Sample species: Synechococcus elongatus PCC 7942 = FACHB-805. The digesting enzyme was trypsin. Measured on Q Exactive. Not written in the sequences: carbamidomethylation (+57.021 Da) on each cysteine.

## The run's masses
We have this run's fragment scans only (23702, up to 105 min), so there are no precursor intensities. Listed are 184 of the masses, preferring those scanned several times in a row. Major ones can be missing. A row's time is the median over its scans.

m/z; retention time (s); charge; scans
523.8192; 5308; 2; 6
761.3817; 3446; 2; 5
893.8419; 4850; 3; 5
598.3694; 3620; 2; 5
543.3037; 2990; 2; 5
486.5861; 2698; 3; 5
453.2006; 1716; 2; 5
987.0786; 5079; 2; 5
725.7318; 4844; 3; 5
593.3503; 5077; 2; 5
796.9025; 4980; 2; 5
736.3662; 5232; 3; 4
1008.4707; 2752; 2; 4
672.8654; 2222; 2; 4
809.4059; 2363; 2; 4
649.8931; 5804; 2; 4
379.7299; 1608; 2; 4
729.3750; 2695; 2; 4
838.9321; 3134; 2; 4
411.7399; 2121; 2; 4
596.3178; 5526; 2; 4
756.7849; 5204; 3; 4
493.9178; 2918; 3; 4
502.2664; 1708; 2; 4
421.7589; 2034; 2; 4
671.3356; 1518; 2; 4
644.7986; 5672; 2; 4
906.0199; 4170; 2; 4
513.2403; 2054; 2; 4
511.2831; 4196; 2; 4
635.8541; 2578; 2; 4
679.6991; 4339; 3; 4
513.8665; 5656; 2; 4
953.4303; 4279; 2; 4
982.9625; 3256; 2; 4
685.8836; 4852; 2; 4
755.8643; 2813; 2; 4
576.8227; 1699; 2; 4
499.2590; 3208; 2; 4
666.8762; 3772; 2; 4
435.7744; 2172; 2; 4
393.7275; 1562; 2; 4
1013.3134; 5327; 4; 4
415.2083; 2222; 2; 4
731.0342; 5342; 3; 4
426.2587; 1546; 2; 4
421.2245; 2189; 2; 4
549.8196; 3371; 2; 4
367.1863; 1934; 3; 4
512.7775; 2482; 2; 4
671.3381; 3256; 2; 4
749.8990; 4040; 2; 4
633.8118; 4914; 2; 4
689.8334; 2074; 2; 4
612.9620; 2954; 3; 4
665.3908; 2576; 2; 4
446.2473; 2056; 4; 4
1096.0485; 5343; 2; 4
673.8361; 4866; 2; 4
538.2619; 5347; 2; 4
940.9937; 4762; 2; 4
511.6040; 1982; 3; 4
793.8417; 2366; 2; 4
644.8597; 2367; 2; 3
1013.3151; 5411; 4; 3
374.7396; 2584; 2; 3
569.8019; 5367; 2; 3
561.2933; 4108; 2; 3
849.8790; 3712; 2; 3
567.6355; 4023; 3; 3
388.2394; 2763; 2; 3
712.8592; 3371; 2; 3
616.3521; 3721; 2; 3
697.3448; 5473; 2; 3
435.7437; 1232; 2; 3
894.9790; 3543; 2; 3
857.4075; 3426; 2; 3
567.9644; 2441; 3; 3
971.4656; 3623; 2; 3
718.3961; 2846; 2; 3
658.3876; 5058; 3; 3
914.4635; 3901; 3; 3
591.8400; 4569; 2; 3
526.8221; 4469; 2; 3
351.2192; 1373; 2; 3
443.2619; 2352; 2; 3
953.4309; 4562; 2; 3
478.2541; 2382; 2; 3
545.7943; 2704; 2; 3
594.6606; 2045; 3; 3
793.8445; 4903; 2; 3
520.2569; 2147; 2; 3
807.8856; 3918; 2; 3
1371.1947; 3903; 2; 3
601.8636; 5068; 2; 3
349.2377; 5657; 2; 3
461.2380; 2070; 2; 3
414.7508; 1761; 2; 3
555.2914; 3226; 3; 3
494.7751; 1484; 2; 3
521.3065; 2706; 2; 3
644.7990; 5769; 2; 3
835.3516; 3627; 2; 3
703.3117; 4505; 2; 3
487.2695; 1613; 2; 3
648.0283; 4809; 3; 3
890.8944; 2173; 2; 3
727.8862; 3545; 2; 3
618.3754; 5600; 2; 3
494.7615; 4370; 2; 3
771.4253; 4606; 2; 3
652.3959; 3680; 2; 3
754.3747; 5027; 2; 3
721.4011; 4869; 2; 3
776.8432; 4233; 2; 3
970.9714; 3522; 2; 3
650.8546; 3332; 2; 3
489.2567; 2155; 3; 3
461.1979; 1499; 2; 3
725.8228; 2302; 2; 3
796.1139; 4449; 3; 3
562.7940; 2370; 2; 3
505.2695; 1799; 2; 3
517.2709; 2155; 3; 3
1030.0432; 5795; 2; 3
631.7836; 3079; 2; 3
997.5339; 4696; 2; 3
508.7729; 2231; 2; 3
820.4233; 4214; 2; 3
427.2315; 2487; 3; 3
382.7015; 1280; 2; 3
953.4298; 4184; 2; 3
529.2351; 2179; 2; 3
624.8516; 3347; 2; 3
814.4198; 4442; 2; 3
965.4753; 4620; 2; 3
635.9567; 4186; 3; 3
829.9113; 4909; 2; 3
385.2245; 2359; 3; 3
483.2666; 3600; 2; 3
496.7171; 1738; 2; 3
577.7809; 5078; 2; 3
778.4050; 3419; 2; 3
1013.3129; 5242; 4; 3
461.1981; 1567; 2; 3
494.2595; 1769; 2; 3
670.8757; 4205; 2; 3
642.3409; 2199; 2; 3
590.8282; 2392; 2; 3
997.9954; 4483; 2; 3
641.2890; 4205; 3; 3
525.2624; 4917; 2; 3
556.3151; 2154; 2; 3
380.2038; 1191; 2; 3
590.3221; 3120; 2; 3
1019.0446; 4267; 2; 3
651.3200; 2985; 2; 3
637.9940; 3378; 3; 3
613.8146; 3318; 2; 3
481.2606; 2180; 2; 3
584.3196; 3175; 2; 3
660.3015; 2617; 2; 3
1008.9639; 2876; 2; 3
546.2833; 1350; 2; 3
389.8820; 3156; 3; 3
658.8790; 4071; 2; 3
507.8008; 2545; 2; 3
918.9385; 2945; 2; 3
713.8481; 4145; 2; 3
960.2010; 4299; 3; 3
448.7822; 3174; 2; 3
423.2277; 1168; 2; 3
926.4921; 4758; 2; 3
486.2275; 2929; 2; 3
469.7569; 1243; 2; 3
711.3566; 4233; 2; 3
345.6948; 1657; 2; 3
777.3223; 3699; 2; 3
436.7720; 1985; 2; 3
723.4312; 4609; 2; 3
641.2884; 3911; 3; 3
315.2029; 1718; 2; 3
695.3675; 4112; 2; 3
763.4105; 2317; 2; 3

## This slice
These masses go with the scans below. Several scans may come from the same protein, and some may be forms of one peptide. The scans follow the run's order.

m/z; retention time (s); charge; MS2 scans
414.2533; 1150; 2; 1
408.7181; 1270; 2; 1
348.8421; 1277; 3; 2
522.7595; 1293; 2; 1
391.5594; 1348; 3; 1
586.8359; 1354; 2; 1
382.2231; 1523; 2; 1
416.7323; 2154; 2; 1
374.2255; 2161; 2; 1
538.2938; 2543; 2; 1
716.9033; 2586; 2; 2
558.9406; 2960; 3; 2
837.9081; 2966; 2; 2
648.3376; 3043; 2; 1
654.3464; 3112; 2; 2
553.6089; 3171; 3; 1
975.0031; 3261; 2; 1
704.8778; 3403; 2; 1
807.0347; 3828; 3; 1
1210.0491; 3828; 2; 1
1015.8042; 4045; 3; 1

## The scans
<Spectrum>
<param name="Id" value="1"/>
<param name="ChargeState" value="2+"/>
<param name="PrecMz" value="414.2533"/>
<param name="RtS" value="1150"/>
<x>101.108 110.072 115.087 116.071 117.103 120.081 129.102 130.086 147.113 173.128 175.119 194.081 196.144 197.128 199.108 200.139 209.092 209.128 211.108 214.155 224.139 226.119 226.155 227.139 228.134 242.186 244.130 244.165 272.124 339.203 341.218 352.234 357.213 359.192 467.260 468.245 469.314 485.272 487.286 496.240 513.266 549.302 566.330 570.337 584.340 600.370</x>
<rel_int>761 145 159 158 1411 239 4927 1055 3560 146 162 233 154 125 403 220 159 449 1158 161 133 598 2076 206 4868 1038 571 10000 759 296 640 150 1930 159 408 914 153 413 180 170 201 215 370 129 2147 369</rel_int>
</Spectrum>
Ranking:
1) VQIKDPK	99%
Peak identities:
y1	147.11
y2	244.17
y3	359.19
y4	487.29
y5	600.37
b2	228.13
b3	341.22
b4	469.31
b5	584.34
y1-18	129.10
y1-17	130.09
y2-17	227.14
b2-17	211.11
b4-18(2+)	226.16
b5-18	566.33
a2	200.14
int. IK	242.19
int. KD	244.13
int. IKD	357.21
int. QIKD	485.27
immonium K	101.11

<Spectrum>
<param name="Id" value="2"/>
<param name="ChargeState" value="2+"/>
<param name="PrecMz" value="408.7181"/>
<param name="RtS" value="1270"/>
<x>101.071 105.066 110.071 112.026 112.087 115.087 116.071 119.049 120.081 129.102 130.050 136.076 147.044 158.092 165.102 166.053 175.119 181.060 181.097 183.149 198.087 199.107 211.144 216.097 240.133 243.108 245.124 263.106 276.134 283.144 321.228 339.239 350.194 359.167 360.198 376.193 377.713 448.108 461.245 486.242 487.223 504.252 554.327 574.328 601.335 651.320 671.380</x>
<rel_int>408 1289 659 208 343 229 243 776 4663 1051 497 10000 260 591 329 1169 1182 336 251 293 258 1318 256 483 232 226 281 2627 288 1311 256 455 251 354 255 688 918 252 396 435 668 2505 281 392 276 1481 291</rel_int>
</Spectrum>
Ranking:
1) SQKPLPM[+15.9949]	50%
Peak identities:
y1	166.05
y2	263.11
y3	376.19
y5	601.34
b2	216.10
b5	554.33
y2-64	199.11
b2-18	198.09
immonium Q	101.07

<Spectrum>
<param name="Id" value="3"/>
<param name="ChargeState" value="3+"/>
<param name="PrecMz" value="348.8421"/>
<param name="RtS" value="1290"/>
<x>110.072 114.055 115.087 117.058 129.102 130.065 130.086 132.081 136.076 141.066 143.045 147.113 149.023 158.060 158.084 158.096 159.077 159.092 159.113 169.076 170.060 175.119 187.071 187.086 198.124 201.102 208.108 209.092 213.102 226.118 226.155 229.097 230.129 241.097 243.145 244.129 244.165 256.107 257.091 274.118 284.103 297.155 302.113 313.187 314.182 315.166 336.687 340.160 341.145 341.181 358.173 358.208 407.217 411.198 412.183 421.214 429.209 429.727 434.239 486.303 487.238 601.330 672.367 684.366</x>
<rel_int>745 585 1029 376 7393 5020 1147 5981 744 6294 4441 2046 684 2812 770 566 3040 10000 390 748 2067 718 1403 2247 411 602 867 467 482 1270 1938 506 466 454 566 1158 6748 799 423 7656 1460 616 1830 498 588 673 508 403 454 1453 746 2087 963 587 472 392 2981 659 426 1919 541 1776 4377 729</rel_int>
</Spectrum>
Ranking:
1) ADWADKNPK	99%
Peak identities:
y1	147.11
y2	244.17
y3	358.21
y4	486.30
y5	601.33
y6	672.37
y6(2+)	336.69
y7(2+)	429.73
y8(2+)	487.24
b2	187.07
y1-18	129.10
y1-17	130.09
y2-18	226.16
y3-17	341.18
y7-17(2+)	421.21
a2	159.08
int. ADK	315.17
int. DKN	358.17
int. ADKN	429.21
immonium W	159.09

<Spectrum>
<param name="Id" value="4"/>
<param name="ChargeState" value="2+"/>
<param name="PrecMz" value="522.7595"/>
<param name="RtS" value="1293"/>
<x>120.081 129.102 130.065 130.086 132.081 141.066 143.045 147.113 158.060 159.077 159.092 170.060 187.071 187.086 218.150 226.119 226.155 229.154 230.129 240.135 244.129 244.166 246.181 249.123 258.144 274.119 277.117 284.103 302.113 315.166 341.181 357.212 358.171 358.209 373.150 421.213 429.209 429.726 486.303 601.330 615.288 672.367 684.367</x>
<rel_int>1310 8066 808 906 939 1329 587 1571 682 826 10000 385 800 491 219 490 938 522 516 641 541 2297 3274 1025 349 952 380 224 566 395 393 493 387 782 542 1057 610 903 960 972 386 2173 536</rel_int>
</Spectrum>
Same neutral mass as scan 3, in a different charge state and at about the same time. Shared peaks include that scan's b2, y1, y2, y3, y4, y5, y6 and y7(2+).
Ranking:
1) ADWADKNPK	99%
Peak identities:
y1	147.11
y2	244.17
y3	358.21
y4	486.30
y5	601.33
y6	672.37
y7(2+)	429.73
b2	187.07
b3	373.15
y1-18	129.10
y1-17	130.09
y2-18	226.16
y3-17	341.18
y7-17(2+)	421.21
a2	159.08
int. DK	244.13
int. DW-28	274.12
int. DW	302.11
int. ADK	315.17
int. DKN	358.17
int. ADKN	429.21
immonium W	159.09

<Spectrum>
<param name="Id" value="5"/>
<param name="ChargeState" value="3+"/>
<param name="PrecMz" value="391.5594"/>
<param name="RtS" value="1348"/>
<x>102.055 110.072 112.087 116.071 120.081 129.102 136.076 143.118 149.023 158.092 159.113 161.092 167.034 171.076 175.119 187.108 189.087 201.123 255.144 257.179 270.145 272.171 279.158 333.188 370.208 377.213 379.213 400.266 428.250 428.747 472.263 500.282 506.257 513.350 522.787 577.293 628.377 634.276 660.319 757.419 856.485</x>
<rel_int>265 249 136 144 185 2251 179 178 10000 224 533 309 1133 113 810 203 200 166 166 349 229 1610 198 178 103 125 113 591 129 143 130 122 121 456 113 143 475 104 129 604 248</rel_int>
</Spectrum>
Ranking:
1) KTSVEDIKPR	99%
Peak identities:
y1	175.12
y2	272.17
y3	400.27
y4	513.35
y4(2+)	257.18
y5	628.38
y6	757.42
y6(2+)	379.21
y7	856.49
y7(2+)	428.75
y8(2+)	472.26
y9(2+)	522.79
b6	660.32
y1-17	158.09
y2-17	255.14
y6-18(2+)	370.21
immonium E	102.06
immonium R-17	112.09

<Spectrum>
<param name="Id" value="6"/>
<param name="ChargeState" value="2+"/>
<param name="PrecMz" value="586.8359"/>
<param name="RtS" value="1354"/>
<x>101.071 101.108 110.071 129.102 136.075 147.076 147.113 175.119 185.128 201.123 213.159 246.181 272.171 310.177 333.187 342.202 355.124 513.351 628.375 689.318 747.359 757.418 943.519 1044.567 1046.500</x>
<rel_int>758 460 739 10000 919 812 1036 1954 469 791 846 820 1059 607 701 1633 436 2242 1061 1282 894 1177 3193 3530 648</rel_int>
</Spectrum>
The same neutral mass as scan 5, in a different charge state and at about the same time. Shared peaks include scan 5's y1, y2, y4, y5 and y6.
Ranking:
1) KTSVEDIKPR	99%
Peak identities:
y1	175.12
y2	272.17
y4	513.35
y5	628.38
y6	757.42
y8	943.52
y9	1044.57
a1	101.11

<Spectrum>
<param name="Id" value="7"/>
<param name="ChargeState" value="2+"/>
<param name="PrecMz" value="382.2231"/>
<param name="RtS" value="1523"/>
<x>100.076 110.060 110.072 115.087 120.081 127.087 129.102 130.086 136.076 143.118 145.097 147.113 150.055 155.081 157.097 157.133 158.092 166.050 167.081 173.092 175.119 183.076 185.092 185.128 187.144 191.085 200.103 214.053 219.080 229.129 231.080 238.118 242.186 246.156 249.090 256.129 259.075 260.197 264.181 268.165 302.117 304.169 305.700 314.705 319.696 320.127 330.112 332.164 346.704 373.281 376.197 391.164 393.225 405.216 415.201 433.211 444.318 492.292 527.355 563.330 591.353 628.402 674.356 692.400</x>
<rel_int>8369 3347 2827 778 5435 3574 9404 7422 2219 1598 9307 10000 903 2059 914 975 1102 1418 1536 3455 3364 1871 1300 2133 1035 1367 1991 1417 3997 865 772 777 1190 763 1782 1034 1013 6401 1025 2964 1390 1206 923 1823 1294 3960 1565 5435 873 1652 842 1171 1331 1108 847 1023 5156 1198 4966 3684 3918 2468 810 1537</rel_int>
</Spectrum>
Ranking:
1) ATM[+15.9949]ALLK	99%
Peak identities:
y1	147.11
y2	260.20
y3	373.28
y4	444.32
y5	591.35
y6	692.40
y6(2+)	346.70
b2	173.09
b3	320.13
b4	391.16
y1-18	129.10
y1-17	130.09
y2-18	242.19
y5-64	527.36
y6-64	628.40
y6-64(2+)	314.71
b2-18	155.08
b3-64	256.13
b3-18	302.12
a2	145.10
int. M[+15.9949]AL	332.16
int. TM[+15.9949]AL	433.21

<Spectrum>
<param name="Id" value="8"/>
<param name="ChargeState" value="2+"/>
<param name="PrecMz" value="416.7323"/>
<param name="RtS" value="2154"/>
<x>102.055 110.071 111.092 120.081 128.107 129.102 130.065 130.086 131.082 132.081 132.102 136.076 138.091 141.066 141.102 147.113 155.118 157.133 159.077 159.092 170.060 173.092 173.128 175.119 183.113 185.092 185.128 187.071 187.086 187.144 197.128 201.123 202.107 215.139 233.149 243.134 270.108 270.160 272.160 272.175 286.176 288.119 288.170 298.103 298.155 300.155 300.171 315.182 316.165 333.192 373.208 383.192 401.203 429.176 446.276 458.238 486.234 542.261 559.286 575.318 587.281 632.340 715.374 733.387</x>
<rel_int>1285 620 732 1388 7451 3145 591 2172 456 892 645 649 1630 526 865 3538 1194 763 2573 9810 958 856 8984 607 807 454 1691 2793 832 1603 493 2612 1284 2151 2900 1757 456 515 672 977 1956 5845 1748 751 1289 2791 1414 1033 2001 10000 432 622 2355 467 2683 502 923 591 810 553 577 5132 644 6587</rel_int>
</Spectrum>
Ranking:
1) VTGELWK	99%
Peak identities:
y1	147.11
y2	333.19
y3	446.28
y4	575.32
y5	632.34
y6	733.39
b2	201.12
y1-18	129.10
y1-17	130.09
y2-18	315.18
y2-17	316.17
y6-18	715.37
b2-18	183.11
a2	173.13
int. TG-28	131.08
int. TG-18	141.07
int. TG	159.08
int. GE	187.07
int. EL-28	215.14
int. EL	243.13
int. TGE-18	270.11
int. LW-28	272.18
int. TGE	288.12
int. GEL	300.16
int. LW	300.17
int. TGEL	401.20
int. GELW	486.23
immonium E	102.06
immonium W	159.09

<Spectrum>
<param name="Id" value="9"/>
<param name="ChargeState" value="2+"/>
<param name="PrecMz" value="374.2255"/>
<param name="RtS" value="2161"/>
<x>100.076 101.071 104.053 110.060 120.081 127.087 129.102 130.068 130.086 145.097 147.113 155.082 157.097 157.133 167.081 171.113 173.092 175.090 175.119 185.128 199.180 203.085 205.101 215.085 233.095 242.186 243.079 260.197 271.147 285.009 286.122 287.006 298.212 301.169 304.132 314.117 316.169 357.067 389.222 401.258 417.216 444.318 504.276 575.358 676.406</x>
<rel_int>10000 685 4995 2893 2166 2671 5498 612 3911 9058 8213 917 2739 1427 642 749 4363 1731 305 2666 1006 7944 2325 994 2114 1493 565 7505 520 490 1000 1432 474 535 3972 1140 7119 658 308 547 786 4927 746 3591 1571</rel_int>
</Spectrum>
Against scan 7, the neutral mass is about 16.00 Da lighter. The peaks in common include scan 7's b2, y1, y2 and y4. Shifted by that mass: that scan's b3 to 304.13, y5 to 575.36, y6 to 676.41.
Ranking:
1) ATMALLK	98%
Peak identities:
y1	147.11
y2	260.20
y4	444.32
y5	575.36
y6	676.41
b2	173.09
b3	304.13
y1-18	129.10
y1-17	130.09
y2-18	242.19
b2-18	155.08
b3-18	286.12
a2	145.10
int. AL-28	157.13
int. MA-28	175.09
int. AL	185.13
int. MA	203.09
int. TM-28	205.10
int. TM-18	215.09
int. TM	233.10
int. ALL	298.21
int. MAL	316.17
int. TMAL	417.22
immonium M	104.05

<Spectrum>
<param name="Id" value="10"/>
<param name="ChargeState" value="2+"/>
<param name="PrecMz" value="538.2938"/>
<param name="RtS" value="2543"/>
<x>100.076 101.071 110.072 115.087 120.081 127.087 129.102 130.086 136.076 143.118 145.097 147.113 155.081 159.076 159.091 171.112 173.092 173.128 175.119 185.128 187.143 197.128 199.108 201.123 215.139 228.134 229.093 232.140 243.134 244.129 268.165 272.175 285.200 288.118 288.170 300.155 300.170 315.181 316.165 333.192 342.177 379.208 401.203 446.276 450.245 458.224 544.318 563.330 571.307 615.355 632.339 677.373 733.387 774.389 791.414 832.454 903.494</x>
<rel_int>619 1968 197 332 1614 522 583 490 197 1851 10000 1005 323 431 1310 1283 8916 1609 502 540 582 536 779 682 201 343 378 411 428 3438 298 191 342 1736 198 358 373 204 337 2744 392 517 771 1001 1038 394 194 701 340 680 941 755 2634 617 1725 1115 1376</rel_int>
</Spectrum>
Against scan 8, this peptide measures about 243.12 Da heavier. Shared peaks include scan 8's y1, y2, y3, y5 and y6.
Ranking:
1) TAAVTGELWK	99%
Peak identities:
y1	147.11
y2	333.19
y3	446.28
y5	632.34
y6	733.39
y7	832.45
y8	903.49
b2	173.09
b3	244.13
y1-18	129.10
y1-17	130.09
y2-18	315.18
y2-17	316.17
b2-18	155.08
a2	145.10
int. AV-28	143.12
int. TG	159.08
int. AV	171.11
int. VT-28	173.13
int. VT	201.12
int. EL-28	215.14
int. EL	243.13
int. LW-28	272.18
int. TGE	288.12
int. GEL	300.16
int. LW	300.17
int. TGEL	401.20
immonium W	159.09

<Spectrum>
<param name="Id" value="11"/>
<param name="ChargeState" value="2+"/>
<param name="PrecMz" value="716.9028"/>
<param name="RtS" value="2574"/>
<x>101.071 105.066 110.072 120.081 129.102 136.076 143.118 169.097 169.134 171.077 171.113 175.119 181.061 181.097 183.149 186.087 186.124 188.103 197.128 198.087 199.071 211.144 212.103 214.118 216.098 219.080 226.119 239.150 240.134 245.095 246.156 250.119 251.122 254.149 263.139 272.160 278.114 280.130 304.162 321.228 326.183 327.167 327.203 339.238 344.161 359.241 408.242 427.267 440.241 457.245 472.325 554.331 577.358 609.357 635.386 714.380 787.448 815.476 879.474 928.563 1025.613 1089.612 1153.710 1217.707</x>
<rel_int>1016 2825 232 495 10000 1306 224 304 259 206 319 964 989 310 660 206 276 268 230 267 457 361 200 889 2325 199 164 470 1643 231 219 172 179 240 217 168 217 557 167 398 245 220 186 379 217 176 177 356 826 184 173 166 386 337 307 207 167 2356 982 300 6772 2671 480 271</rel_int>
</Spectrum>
Ranking:
1) SQKPLPM[+15.9949]YILAR	99%
Peak identities:
y1	175.12
y2	246.16
y3	359.24
y4	472.33
y5	635.39
y7	879.47
y7(2+)	440.24
y9	1089.61
y10	1217.71
y10(2+)	609.36
b2	216.10
b5	554.33
y7-64	815.48
y7-64(2+)	408.24
y8-64	928.56
y9-64	1025.61
y10-64	1153.71
y10-64(2+)	577.36
b2-18	198.09
b2-17	199.07
b3-18	326.18
b3-17	327.17
a2	188.10
int. KPL	339.24
immonium Q	101.07
immonium Y	136.08

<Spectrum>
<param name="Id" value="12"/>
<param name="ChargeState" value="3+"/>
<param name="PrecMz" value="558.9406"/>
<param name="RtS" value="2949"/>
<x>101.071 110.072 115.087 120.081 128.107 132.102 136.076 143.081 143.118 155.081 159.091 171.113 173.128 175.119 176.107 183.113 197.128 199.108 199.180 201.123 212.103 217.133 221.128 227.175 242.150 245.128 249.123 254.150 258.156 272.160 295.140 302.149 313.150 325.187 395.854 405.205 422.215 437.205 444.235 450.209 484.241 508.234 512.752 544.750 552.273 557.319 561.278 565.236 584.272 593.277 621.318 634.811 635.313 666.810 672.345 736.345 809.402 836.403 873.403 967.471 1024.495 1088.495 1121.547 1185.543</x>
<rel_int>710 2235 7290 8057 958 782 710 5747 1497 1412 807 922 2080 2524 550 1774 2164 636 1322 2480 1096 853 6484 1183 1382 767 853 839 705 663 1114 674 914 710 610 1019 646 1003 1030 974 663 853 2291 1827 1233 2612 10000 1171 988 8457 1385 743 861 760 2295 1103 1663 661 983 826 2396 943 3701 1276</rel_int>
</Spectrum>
Ranking:
1) AAVTFPGGTHDLWM[+15.9949]R	98%
Peak identities:
y1	175.12
y3	508.23
y4	621.32
y5	736.35
y6	873.40
y6(2+)	437.21
y9	1088.50
y9(2+)	544.75
y10	1185.54
y10(2+)	593.28
y11(2+)	666.81
b2	143.08
b3	242.15
y2-64	258.16
y3-64	444.24
y4-64	557.32
y5-64	672.35
y6-64	809.40
y6-64(2+)	405.21
y8-64	967.47
y9-64	1024.50
y9-64(2+)	512.75
y10-64	1121.55
y10-64(2+)	561.28
y10-18(2+)	584.27
y11-64(2+)	634.81
b4-18	325.19
a2	115.09
int. AV-28	143.12
int. PG	155.08
int. AV	171.11
int. VT-28	173.13
int. VT-18	183.11
int. VT	201.12
int. PGG	212.10
int. FP-28	217.13
int. TF-28	221.13
int. FP	245.13
int. TF	249.12
int. AVT-18	254.15
int. AVT	272.16
int. FPG	302.15
int. PGGT	313.15
int. PGGTH	450.21
int. PGGTHD	565.24
immonium H	110.07
immonium F	120.08
immonium W	159.09
y11-64(2+) iso1	635.31

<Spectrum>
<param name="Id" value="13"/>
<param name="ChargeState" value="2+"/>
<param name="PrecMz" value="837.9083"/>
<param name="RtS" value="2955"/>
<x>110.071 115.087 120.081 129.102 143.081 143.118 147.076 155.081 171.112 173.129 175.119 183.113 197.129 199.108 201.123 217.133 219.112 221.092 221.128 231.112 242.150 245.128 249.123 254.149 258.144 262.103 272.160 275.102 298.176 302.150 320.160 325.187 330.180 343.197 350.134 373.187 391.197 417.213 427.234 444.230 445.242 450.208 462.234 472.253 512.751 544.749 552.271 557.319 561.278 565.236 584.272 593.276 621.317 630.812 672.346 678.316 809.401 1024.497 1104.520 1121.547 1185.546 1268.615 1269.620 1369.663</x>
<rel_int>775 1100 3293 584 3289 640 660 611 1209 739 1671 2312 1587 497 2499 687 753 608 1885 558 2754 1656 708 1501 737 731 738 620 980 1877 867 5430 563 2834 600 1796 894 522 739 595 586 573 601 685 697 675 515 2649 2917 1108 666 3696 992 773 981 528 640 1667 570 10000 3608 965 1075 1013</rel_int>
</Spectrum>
Same neutral mass as scan 12, at another charge and at about the same time. Recurring here: scan 12's b2, b3, y1, y4, y9(2+), y10 and y10(2+).
Ranking:
1) AAVTFPGGTHDLWM[+15.9949]R	98%
Peak identities:
y1	175.12
y4	621.32
y9(2+)	544.75
y10	1185.55
y10(2+)	593.28
b2	143.08
b3	242.15
b4	343.20
y4-64	557.32
y5-64	672.35
y6-64	809.40
y9-64	1024.50
y9-64(2+)	512.75
y10-64	1121.55
y10-64(2+)	561.28
y10-18(2+)	584.27
y11-64	1268.62
y12-64	1369.66
b4-18	325.19
b5-18	472.25
a2	115.09
int. AVT-18	254.15
int. AVT	272.16
int. FPG	302.15
int. VTFP	445.24
int. PGGTH	450.21
int. PGGTHD	565.24
immonium H	110.07
immonium F	120.08
y11-64 iso1	1269.62

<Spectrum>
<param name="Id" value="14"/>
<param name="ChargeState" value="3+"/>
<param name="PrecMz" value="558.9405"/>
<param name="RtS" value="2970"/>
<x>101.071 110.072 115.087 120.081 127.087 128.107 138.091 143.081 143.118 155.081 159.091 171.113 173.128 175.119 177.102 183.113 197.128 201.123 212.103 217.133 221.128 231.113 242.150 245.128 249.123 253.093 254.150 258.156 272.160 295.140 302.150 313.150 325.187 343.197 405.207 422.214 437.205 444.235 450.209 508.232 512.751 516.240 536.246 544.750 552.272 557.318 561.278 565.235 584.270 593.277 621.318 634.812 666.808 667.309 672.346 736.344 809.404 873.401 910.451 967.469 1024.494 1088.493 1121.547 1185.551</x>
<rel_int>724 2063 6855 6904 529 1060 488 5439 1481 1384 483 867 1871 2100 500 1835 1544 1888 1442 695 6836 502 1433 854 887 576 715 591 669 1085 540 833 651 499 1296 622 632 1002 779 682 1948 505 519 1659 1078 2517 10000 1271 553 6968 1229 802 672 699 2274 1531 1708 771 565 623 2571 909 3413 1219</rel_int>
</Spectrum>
Same precursor as scan 12 and at about the same time. The peaks in common include scan 12's y5, y6, y6(2+), y9, y9(2+), y10, y10(2+) and y11(2+).
Ranking:
1) AAVTFPGGTHDLWM[+15.9949]R	98%
Peak identities:
y1	175.12
y3	508.23
y4	621.32
y5	736.34
y6	873.40
y6(2+)	437.21
y8(2+)	516.24
y9	1088.49
y9(2+)	544.75
y10	1185.55
y10(2+)	593.28
y11(2+)	666.81
b2	143.08
b3	242.15
b4	343.20
y2-64	258.16
y3-64	444.24
y4-64	557.32
y5-64	672.35
y6-64	809.40
y6-64(2+)	405.21
y7-64	910.45
y8-64	967.47
y9-64	1024.49
y9-64(2+)	512.75
y10-64	1121.55
y10-64(2+)	561.28
y10-18(2+)	584.27
y11-64(2+)	634.81
b4-18	325.19
a2	115.09
int. PG-28	127.09
int. AV-28	143.12
int. PG	155.08
int. AV	171.11
int. VT-28	173.13
int. VT-18	183.11
int. VT	201.12
int. PGG	212.10
int. FP-28	217.13
int. TF-28	221.13
int. TF-18	231.11
int. FP	245.13
int. TF	249.12
int. HD	253.09
int. AVT-18	254.15
int. AVT	272.16
int. FPG	302.15
int. PGGT	313.15
int. PGGTH	450.21
int. PGGTHD	565.24
immonium H	110.07
immonium F	120.08
immonium W	159.09
y11(2+) iso1	667.31

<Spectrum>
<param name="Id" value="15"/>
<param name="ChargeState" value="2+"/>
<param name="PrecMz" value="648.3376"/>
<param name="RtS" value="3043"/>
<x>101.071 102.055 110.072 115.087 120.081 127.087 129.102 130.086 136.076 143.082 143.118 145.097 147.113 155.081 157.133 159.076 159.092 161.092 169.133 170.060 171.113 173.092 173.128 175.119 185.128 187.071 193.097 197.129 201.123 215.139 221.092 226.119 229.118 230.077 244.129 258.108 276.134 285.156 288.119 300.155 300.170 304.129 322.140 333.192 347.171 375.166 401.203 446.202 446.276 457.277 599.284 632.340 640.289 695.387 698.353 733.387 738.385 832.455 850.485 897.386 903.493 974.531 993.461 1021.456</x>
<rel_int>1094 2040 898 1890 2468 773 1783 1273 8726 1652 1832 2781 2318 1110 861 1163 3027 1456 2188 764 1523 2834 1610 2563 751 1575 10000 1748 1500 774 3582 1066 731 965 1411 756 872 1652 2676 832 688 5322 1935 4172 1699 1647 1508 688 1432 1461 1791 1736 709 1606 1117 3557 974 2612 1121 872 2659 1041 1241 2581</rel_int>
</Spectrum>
Compared with scan 10, the neutral mass is about 220.09 Da heavier. Shared peaks include scan 10's y1, y2, y3, y5, y6, y7 and y8.
Ranking:
1) GYTAAVTGELWK	99%
Peak identities:
y1	147.11
y2	333.19
y3	446.28
y5	632.34
y6	733.39
y7	832.46
y8	903.49
y9	974.53
b2	221.09
b3	322.14
y1-18	129.10
y1-17	130.09
b3-18	304.13
b4-18	375.17
b5-18	446.20
a2	193.10
int. AA-28	115.09
int. AA	143.08
int. AV-28	143.12
int. TA-28	145.10
int. TA-18	155.08
int. TG	159.08
int. AV	171.11
int. TA	173.09
int. VT-28	173.13
int. GE	187.07
int. VT	201.12
int. TAA-18	226.12
int. TAA	244.13
int. TGE	288.12
int. GEL	300.16
int. LW	300.17
int. TGEL	401.20
immonium E	102.06
immonium Y	136.08
immonium W	159.09

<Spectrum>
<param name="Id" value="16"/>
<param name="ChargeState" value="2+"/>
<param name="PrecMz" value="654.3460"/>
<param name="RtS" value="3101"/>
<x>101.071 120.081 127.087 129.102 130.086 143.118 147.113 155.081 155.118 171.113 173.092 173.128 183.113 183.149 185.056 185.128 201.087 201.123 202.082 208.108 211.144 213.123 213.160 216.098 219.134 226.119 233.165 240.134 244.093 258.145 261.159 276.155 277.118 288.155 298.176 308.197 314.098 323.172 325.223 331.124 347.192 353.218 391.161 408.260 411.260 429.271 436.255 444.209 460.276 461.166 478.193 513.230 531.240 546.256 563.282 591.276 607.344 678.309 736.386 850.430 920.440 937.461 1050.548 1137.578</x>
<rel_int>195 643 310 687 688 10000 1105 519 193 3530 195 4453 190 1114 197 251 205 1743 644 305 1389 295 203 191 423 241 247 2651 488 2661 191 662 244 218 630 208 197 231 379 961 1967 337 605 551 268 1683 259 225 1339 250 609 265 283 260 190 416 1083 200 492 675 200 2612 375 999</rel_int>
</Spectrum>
Ranking:
1) GISLSNEFLAEK	99%
Peak identities:
y1	147.11
y2	276.16
y3	347.19
y4	460.28
y5	607.34
y6	736.39
y7	850.43
y8	937.46
y9	1050.55
y10	1137.58
b2	171.11
b3	258.15
y1-18	129.10
y1-17	130.09
y8-17	920.44
b3-18	240.13
b4-18	353.22
a2	143.12
int. AE-28	173.09
int. IS-28	173.13
int. IS-18	183.11
int. LA	185.13
int. AE	201.09
int. IS	201.12
int. SN	202.08
int. NE-28	216.10
int. FL-28	233.17
int. NE	244.09
int. FL	261.16
int. EF	277.12
int. SLS	288.16
int. SNE	331.12
int. NEF	391.16
int. LSNE	444.21
int. SNEF	478.19
immonium F	120.08

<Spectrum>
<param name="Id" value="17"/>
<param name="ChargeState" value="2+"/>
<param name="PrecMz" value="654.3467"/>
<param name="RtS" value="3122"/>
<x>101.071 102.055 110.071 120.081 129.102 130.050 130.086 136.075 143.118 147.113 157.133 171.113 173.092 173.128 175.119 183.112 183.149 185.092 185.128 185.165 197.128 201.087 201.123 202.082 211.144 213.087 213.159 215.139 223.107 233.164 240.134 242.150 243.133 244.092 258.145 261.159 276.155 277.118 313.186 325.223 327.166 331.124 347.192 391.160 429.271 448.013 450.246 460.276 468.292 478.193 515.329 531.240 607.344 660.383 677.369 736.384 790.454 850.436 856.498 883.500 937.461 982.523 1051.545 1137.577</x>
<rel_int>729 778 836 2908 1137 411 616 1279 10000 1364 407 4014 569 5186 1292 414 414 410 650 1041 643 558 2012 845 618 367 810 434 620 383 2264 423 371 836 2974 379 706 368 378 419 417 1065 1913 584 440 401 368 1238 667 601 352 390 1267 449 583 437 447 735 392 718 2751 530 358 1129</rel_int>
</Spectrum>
Same precursor as scan 16 and at about the same time. Recurring here: scan 16's y2, y3, y4, y5, y6, y7, y8 and y10.
Ranking:
1) GISLSNEFLAEK	99%
Peak identities:
y1	147.11
y2	276.16
y3	347.19
y4	460.28
y5	607.34
y6	736.38
y7	850.44
y8	937.46
y10	1137.58
b2	171.11
b3	258.15
y1-18	129.10
y1-17	130.09
b3-18	240.13
a2	143.12
int. LA-28	157.13
int. AE-28	173.09
int. IS-28	173.13
int. IS-18	183.11
int. LA	185.13
int. AE	201.09
int. IS	201.12
int. SN	202.08
int. FL-28	233.16
int. NE	244.09
int. FL	261.16
int. EF	277.12
int. SNE	331.12
int. NEF	391.16
int. SNEF	478.19
immonium E	102.06
immonium F	120.08

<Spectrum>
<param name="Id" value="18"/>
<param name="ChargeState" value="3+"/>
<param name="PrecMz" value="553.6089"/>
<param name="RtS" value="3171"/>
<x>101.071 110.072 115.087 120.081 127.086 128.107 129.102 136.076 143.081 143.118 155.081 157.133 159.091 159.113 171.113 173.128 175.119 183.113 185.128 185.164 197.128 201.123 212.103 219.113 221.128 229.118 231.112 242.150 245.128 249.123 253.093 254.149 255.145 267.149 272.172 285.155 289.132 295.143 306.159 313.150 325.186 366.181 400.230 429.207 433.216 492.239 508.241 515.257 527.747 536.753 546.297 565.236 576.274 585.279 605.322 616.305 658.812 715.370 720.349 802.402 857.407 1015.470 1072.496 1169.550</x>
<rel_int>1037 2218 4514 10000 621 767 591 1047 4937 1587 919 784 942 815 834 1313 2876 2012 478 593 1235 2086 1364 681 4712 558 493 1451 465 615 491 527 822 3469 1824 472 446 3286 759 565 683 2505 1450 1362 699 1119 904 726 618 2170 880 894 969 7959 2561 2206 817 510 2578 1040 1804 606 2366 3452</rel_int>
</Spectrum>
Relative to scan 14, this peptide measures about 15.99 Da lighter. The peaks in common include scan 14's b2, b3 and y1. Moved by the same mass, divided by the ion's charge: scan 14's y3 to 492.24, y4 to 605.32, y5 to 720.35, y6 to 857.41, y6(2+) to 429.21.
Ranking:
1) AAVTFPGGTHDLWMR	99%
Peak identities:
y1	175.12
y2	306.16
y3	492.24
y4	605.32
y5	720.35
y6	857.41
y6(2+)	429.21
y8	1015.47
y8(2+)	508.24
y9	1072.50
y9(2+)	536.75
y10	1169.55
y10(2+)	585.28
y11(2+)	658.81
b2	143.08
b3	242.15
b9	802.40
b11(2+)	527.75
y2-17	289.13
y10-18(2+)	576.27
b4-18	325.19
a2	115.09
int. PG-28	127.09
int. AV-28	143.12
int. PG	155.08
int. AV	171.11
int. VT-28	173.13
int. VT-18	183.11
int. VT	201.12
int. PGG	212.10
int. TF-28	221.13
int. DL	229.12
int. TF-18	231.11
int. FP	245.13
int. TF	249.12
int. HD	253.09
int. PGGT	313.15
int. PGGTHD	565.24
immonium H	110.07
immonium F	120.08
immonium W	159.09

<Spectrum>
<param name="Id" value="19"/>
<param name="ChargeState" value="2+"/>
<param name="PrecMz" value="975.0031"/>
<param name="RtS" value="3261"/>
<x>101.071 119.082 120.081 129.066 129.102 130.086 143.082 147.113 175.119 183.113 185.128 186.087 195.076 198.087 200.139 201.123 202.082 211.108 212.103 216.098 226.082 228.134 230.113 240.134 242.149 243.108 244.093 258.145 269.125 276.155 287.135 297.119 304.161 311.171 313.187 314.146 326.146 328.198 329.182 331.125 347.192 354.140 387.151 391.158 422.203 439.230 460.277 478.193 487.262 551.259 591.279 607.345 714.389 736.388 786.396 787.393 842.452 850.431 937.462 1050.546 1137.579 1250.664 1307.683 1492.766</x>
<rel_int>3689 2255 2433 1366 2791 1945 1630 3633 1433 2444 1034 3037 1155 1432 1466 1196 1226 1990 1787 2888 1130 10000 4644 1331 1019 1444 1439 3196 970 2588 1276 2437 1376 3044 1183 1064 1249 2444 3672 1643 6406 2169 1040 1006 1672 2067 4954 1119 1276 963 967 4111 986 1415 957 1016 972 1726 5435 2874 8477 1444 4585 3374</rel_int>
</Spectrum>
Relative to scan 17, this peptide measures about 641.31 Da heavier. Recurring here: that scan's y2, y3, y4, y5, y6, y7, y8 and y10.
Ranking:
1) LNTQGQGISLSNEFLAEK	99%
Peak identities:
y1	147.11
y2	276.16
y3	347.19
y4	460.28
y5	607.35
y6	736.39
y7	850.43
y8	937.46
y9	1050.55
y10	1137.58
y11	1250.66
y12	1307.68
y14	1492.77
b2	228.13
b3	329.18
y1-18	129.10
y1-17	130.09
y2-18	258.15
b2-17	211.11
b3-18	311.17
b4-18	439.23
a2	200.14
int. IS-18	183.11
int. LA	185.13
int. QG	186.09
int. NT-18	198.09
int. IS	201.12
int. SN	202.08
int. TQ-18	212.10
int. NT	216.10
int. NE-18	226.08
int. TQ	230.11
int. GQG	243.11
int. NE	244.09
int. TQG-18	269.13
int. TQG	287.14
int. QGQ	314.15
int. SNE	331.13
int. NEF	391.16
int. SNEF	478.19
immonium Q	101.07
immonium F	120.08

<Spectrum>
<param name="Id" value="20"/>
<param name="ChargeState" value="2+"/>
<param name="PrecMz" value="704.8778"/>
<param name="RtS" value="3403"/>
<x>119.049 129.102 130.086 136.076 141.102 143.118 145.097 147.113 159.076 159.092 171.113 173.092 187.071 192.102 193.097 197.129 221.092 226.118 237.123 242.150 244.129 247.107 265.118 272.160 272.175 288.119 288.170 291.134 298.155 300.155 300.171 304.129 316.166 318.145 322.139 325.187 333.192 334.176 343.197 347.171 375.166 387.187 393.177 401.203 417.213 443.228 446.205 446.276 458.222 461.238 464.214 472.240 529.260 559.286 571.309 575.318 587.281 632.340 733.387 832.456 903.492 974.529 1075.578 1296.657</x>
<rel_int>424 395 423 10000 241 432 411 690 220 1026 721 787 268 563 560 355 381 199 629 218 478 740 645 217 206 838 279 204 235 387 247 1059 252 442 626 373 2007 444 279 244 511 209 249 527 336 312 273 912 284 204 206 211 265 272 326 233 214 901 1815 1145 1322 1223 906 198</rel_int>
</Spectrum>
Compared with scan 15, this peptide measures about 113.08 Da heavier. The peaks in common include scan 15's y1, y2, y3, y5, y6, y7, y8 and y9. Shifted by that mass: that scan's b2 to 334.18 (b3 here).
Ranking:
1) LGYTAAVTGELWK	99%
Peak identities:
y1	147.11
y2	333.19
y3	446.28
y4	575.32
y5	632.34
y6	733.39
y7	832.46
y8	903.49
y9	974.53
y10	1075.58
b2	171.11
b3	334.18
y1-18	129.10
y1-17	130.09
b3-18	316.17
b4-18	417.21
b6-18	559.29
a2	143.12
int. TA-28	145.10
int. TG	159.08
int. TA	173.09
int. GE	187.07
int. GY-28	193.10
int. GY	221.09
int. TAA-18	226.12
int. YT-28	237.12
int. AAV	242.15
int. TAA	244.13
int. YT-18	247.11
int. YT	265.12
int. AVT	272.16
int. LW-28	272.18
int. TGE	288.12
int. GEL	300.16
int. LW	300.17
int. GYT-18	304.13
int. GYT	322.14
int. TAAV	343.20
int. VTGE	387.19
int. GYTA	393.18
int. TGEL	401.20
immonium Y	136.08
immonium W	159.09

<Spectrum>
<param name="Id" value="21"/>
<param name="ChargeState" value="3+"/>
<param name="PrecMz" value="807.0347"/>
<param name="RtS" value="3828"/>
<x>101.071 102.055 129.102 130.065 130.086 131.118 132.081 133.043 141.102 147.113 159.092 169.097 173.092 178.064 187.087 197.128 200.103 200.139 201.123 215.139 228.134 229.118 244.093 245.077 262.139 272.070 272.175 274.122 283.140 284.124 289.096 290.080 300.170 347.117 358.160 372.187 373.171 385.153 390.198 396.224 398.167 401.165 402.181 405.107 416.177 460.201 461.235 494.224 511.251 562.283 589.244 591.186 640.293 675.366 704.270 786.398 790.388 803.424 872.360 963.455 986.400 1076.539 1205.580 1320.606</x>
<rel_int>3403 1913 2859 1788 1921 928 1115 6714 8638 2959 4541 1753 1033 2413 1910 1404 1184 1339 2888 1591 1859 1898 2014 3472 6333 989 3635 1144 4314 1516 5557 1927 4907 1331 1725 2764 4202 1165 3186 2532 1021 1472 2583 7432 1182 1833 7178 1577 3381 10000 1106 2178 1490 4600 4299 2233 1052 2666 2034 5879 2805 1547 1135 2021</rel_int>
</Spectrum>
Ranking:
1) IWCEDPANLDELCQITAQDK	99%
Peak identities:
y1	147.11
y2	262.14
y3	390.20
y4	461.24
y5	562.28
y6	675.37
y7	803.42
y8	963.46
y9	1076.54
y10	1205.58
y11	1320.61
b2	300.17
b3	460.20
b4	589.24
b5	704.27
b7	872.36
b8	986.40
y1-18	129.10
y1-17	130.09
y3-18	372.19
y3-17	373.17
y3-17(2+)	187.09
y7-17	786.40
a2	272.18
int. PA-28	141.10
int. PA	169.10
int. TA	173.09
int. IT-18	197.13
int. AQ	200.10
int. NL-28	200.14
int. LD-28	201.12
int. IT	215.14
int. NL	228.13
int. LD	229.12
int. QD	244.09
int. ED	245.08
int. CE-18	272.07
int. LC	274.12
int. PAN	283.14
int. DPA	284.12
int. CQ	289.10
int. CE	290.08
int. WC	347.12
int. LDE	358.16
int. PANL	396.22
int. DPAN	398.17
int. LCQ	402.18
int. CED	405.11
int. TAQD	416.18
int. PANLD	511.25
int. WCED	591.19
int. PANLDE	640.29
immonium Q	101.07
immonium E	102.06
immonium C(cam)	133.04
immonium W	159.09

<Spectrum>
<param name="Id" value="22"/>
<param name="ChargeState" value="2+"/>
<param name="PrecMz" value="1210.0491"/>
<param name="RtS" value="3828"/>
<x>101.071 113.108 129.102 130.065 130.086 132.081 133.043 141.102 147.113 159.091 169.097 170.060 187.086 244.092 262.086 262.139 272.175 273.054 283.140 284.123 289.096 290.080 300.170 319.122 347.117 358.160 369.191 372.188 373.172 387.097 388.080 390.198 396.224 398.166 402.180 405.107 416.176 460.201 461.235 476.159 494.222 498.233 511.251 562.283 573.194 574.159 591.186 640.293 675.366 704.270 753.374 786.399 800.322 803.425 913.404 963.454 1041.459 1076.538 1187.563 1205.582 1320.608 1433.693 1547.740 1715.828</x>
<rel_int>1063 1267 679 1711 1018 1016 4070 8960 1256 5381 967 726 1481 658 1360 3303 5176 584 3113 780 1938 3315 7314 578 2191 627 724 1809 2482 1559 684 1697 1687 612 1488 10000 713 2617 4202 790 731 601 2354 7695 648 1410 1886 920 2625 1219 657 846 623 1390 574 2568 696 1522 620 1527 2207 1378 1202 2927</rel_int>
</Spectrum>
Same neutral mass as scan 21, in a different charge state and at about the same time. Recurring here: scan 21's y4, y5, y6, y7, y8, y9, y10 and y11.
Ranking:
1) IWCEDPANLDELCQITAQDK	98%
Peak identities:
y1	147.11
y2	262.14
y3	390.20
y4	461.24
y5	562.28
y6	675.37
y7	803.43
y8	963.45
y9	1076.54
y10	1205.58
y11	1320.61
y12	1433.69
y13	1547.74
y15	1715.83
b2	300.17
b3	460.20
b5	704.27
y1-18	129.10
y1-17	130.09
y3-18	372.19
y3-17	373.17
y7-17	786.40
y10-18	1187.56
a2	272.18
int. PA-28	141.10
int. PA	169.10
int. QD	244.09
int. CE-28	262.09
int. PAN	283.14
int. DPA	284.12
int. CQ	289.10
int. CE	290.08
int. WC-28	319.12
int. WC	347.12
int. LDE	358.16
int. CED-18	387.10
int. PANL	396.22
int. DPAN	398.17
int. LCQ	402.18
int. CED	405.11
int. TAQD	416.18
int. WCE	476.16
int. PANLD	511.25
int. WCED	591.19
int. PANLDE	640.29
immonium Q	101.07
immonium C(cam)	133.04
immonium W	159.09

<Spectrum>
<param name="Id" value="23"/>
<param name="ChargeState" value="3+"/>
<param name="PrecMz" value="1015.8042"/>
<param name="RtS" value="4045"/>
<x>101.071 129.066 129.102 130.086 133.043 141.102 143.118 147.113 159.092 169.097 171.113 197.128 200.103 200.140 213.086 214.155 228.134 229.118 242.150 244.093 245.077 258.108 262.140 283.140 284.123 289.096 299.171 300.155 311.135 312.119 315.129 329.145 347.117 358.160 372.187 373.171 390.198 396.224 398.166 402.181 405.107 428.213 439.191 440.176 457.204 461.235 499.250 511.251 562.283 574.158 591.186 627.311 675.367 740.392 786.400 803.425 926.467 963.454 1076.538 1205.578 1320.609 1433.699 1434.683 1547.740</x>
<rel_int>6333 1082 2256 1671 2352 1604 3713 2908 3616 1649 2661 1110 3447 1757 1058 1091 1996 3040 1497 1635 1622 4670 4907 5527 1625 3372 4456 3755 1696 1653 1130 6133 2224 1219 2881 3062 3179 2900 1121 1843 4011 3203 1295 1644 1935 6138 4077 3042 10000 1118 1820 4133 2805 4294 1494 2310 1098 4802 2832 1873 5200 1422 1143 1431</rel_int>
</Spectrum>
Relative to scan 22, this peptide measures about 626.31 Da heavier. The peaks in common include scan 22's y6, y7, y8, y9, y10, y11, y12 and y13. Shifted by that mass: that scan's b2 to 926.47 (b8 here).
Ranking:
1) AVQEAQIWCEDPANLDELCQITAQDK	99%
Peak identities:
y1	147.11
y2	262.14
y3	390.20
y4	461.24
y5	562.28
y6	675.37
y7	803.43
y8	963.45
y9	1076.54
y10	1205.58
y11	1320.61
y12	1433.70
y13	1547.74
b2	171.11
b3	299.17
b4	428.21
b5	499.25
b6	627.31
b7	740.39
b8	926.47
y1-18	129.10
y1-17	130.09
y3-18	372.19
y3-17	373.17
y7-17	786.40
a2	143.12
int. PA-28	141.10
int. PA	169.10
int. AQ	200.10
int. VQ-28	200.14
int. DP	213.09
int. QI-28	214.16
int. VQ	228.13
int. LD	229.12
int. QI	242.15
int. QD	244.09
int. ED	245.08
int. QE	258.11
int. PAN	283.14
int. DPA	284.12
int. CQ	289.10
int. QEA-18	311.14
int. AQD	315.13
int. QEA	329.15
int. WC	347.12
int. LDE	358.16
int. PANL	396.22
int. DPAN	398.17
int. LCQ	402.18
int. CED	405.11
int. QEAQ	457.20
int. PANLD	511.25
int. WCED	591.19
immonium Q	101.07
immonium C(cam)	133.04
immonium W	159.09

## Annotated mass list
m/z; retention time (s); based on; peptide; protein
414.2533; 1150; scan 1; VQIKDPK; nrtA
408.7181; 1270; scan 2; SQKPLPM[+15.9949] (uncertain); nrtA, if the peptide is right
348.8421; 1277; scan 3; ADWADKNPK; nrtA
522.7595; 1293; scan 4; ADWADKNPK; nrtA
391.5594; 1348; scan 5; KTSVEDIKPR; nrtA
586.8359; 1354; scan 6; KTSVEDIKPR; nrtA
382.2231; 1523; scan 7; ATM[+15.9949]ALLK; nrtA
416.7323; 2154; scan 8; VTGELWK; nrtA
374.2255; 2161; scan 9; ATMALLK; nrtA
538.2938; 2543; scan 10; TAAVTGELWK; nrtA
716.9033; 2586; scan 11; SQKPLPM[+15.9949]YILAR; nrtA
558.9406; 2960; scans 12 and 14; AAVTFPGGTHDLWM[+15.9949]R; nrtA
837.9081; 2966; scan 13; AAVTFPGGTHDLWM[+15.9949]R; nrtA
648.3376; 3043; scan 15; GYTAAVTGELWK; nrtA
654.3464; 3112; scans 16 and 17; GISLSNEFLAEK; nrtA
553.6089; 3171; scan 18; AAVTFPGGTHDLWMR; nrtA
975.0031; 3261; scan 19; LNTQGQGISLSNEFLAEK; nrtA
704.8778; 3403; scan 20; LGYTAAVTGELWK; nrtA
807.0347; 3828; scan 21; IWCEDPANLDELCQITAQDK; nrtA
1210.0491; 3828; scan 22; IWCEDPANLDELCQITAQDK; nrtA
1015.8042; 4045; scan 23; AVQEAQIWCEDPANLDELCQITAQDK; nrtA

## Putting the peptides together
- Scans 1, 3, 4, 5, 6, 7, 8, 9, 10, 11, 12, 13, 14, 15, 16, 17, 18, 19, 20, 21, 22 and 23: 14 peptides of Nitrate/nitrite binding protein NrtA (nrtA, P38043). These scans cover residues 133-169, 186-200, 251-263, 274-315 and 318-327 of its 443 residues. Scan 2 may belong here too.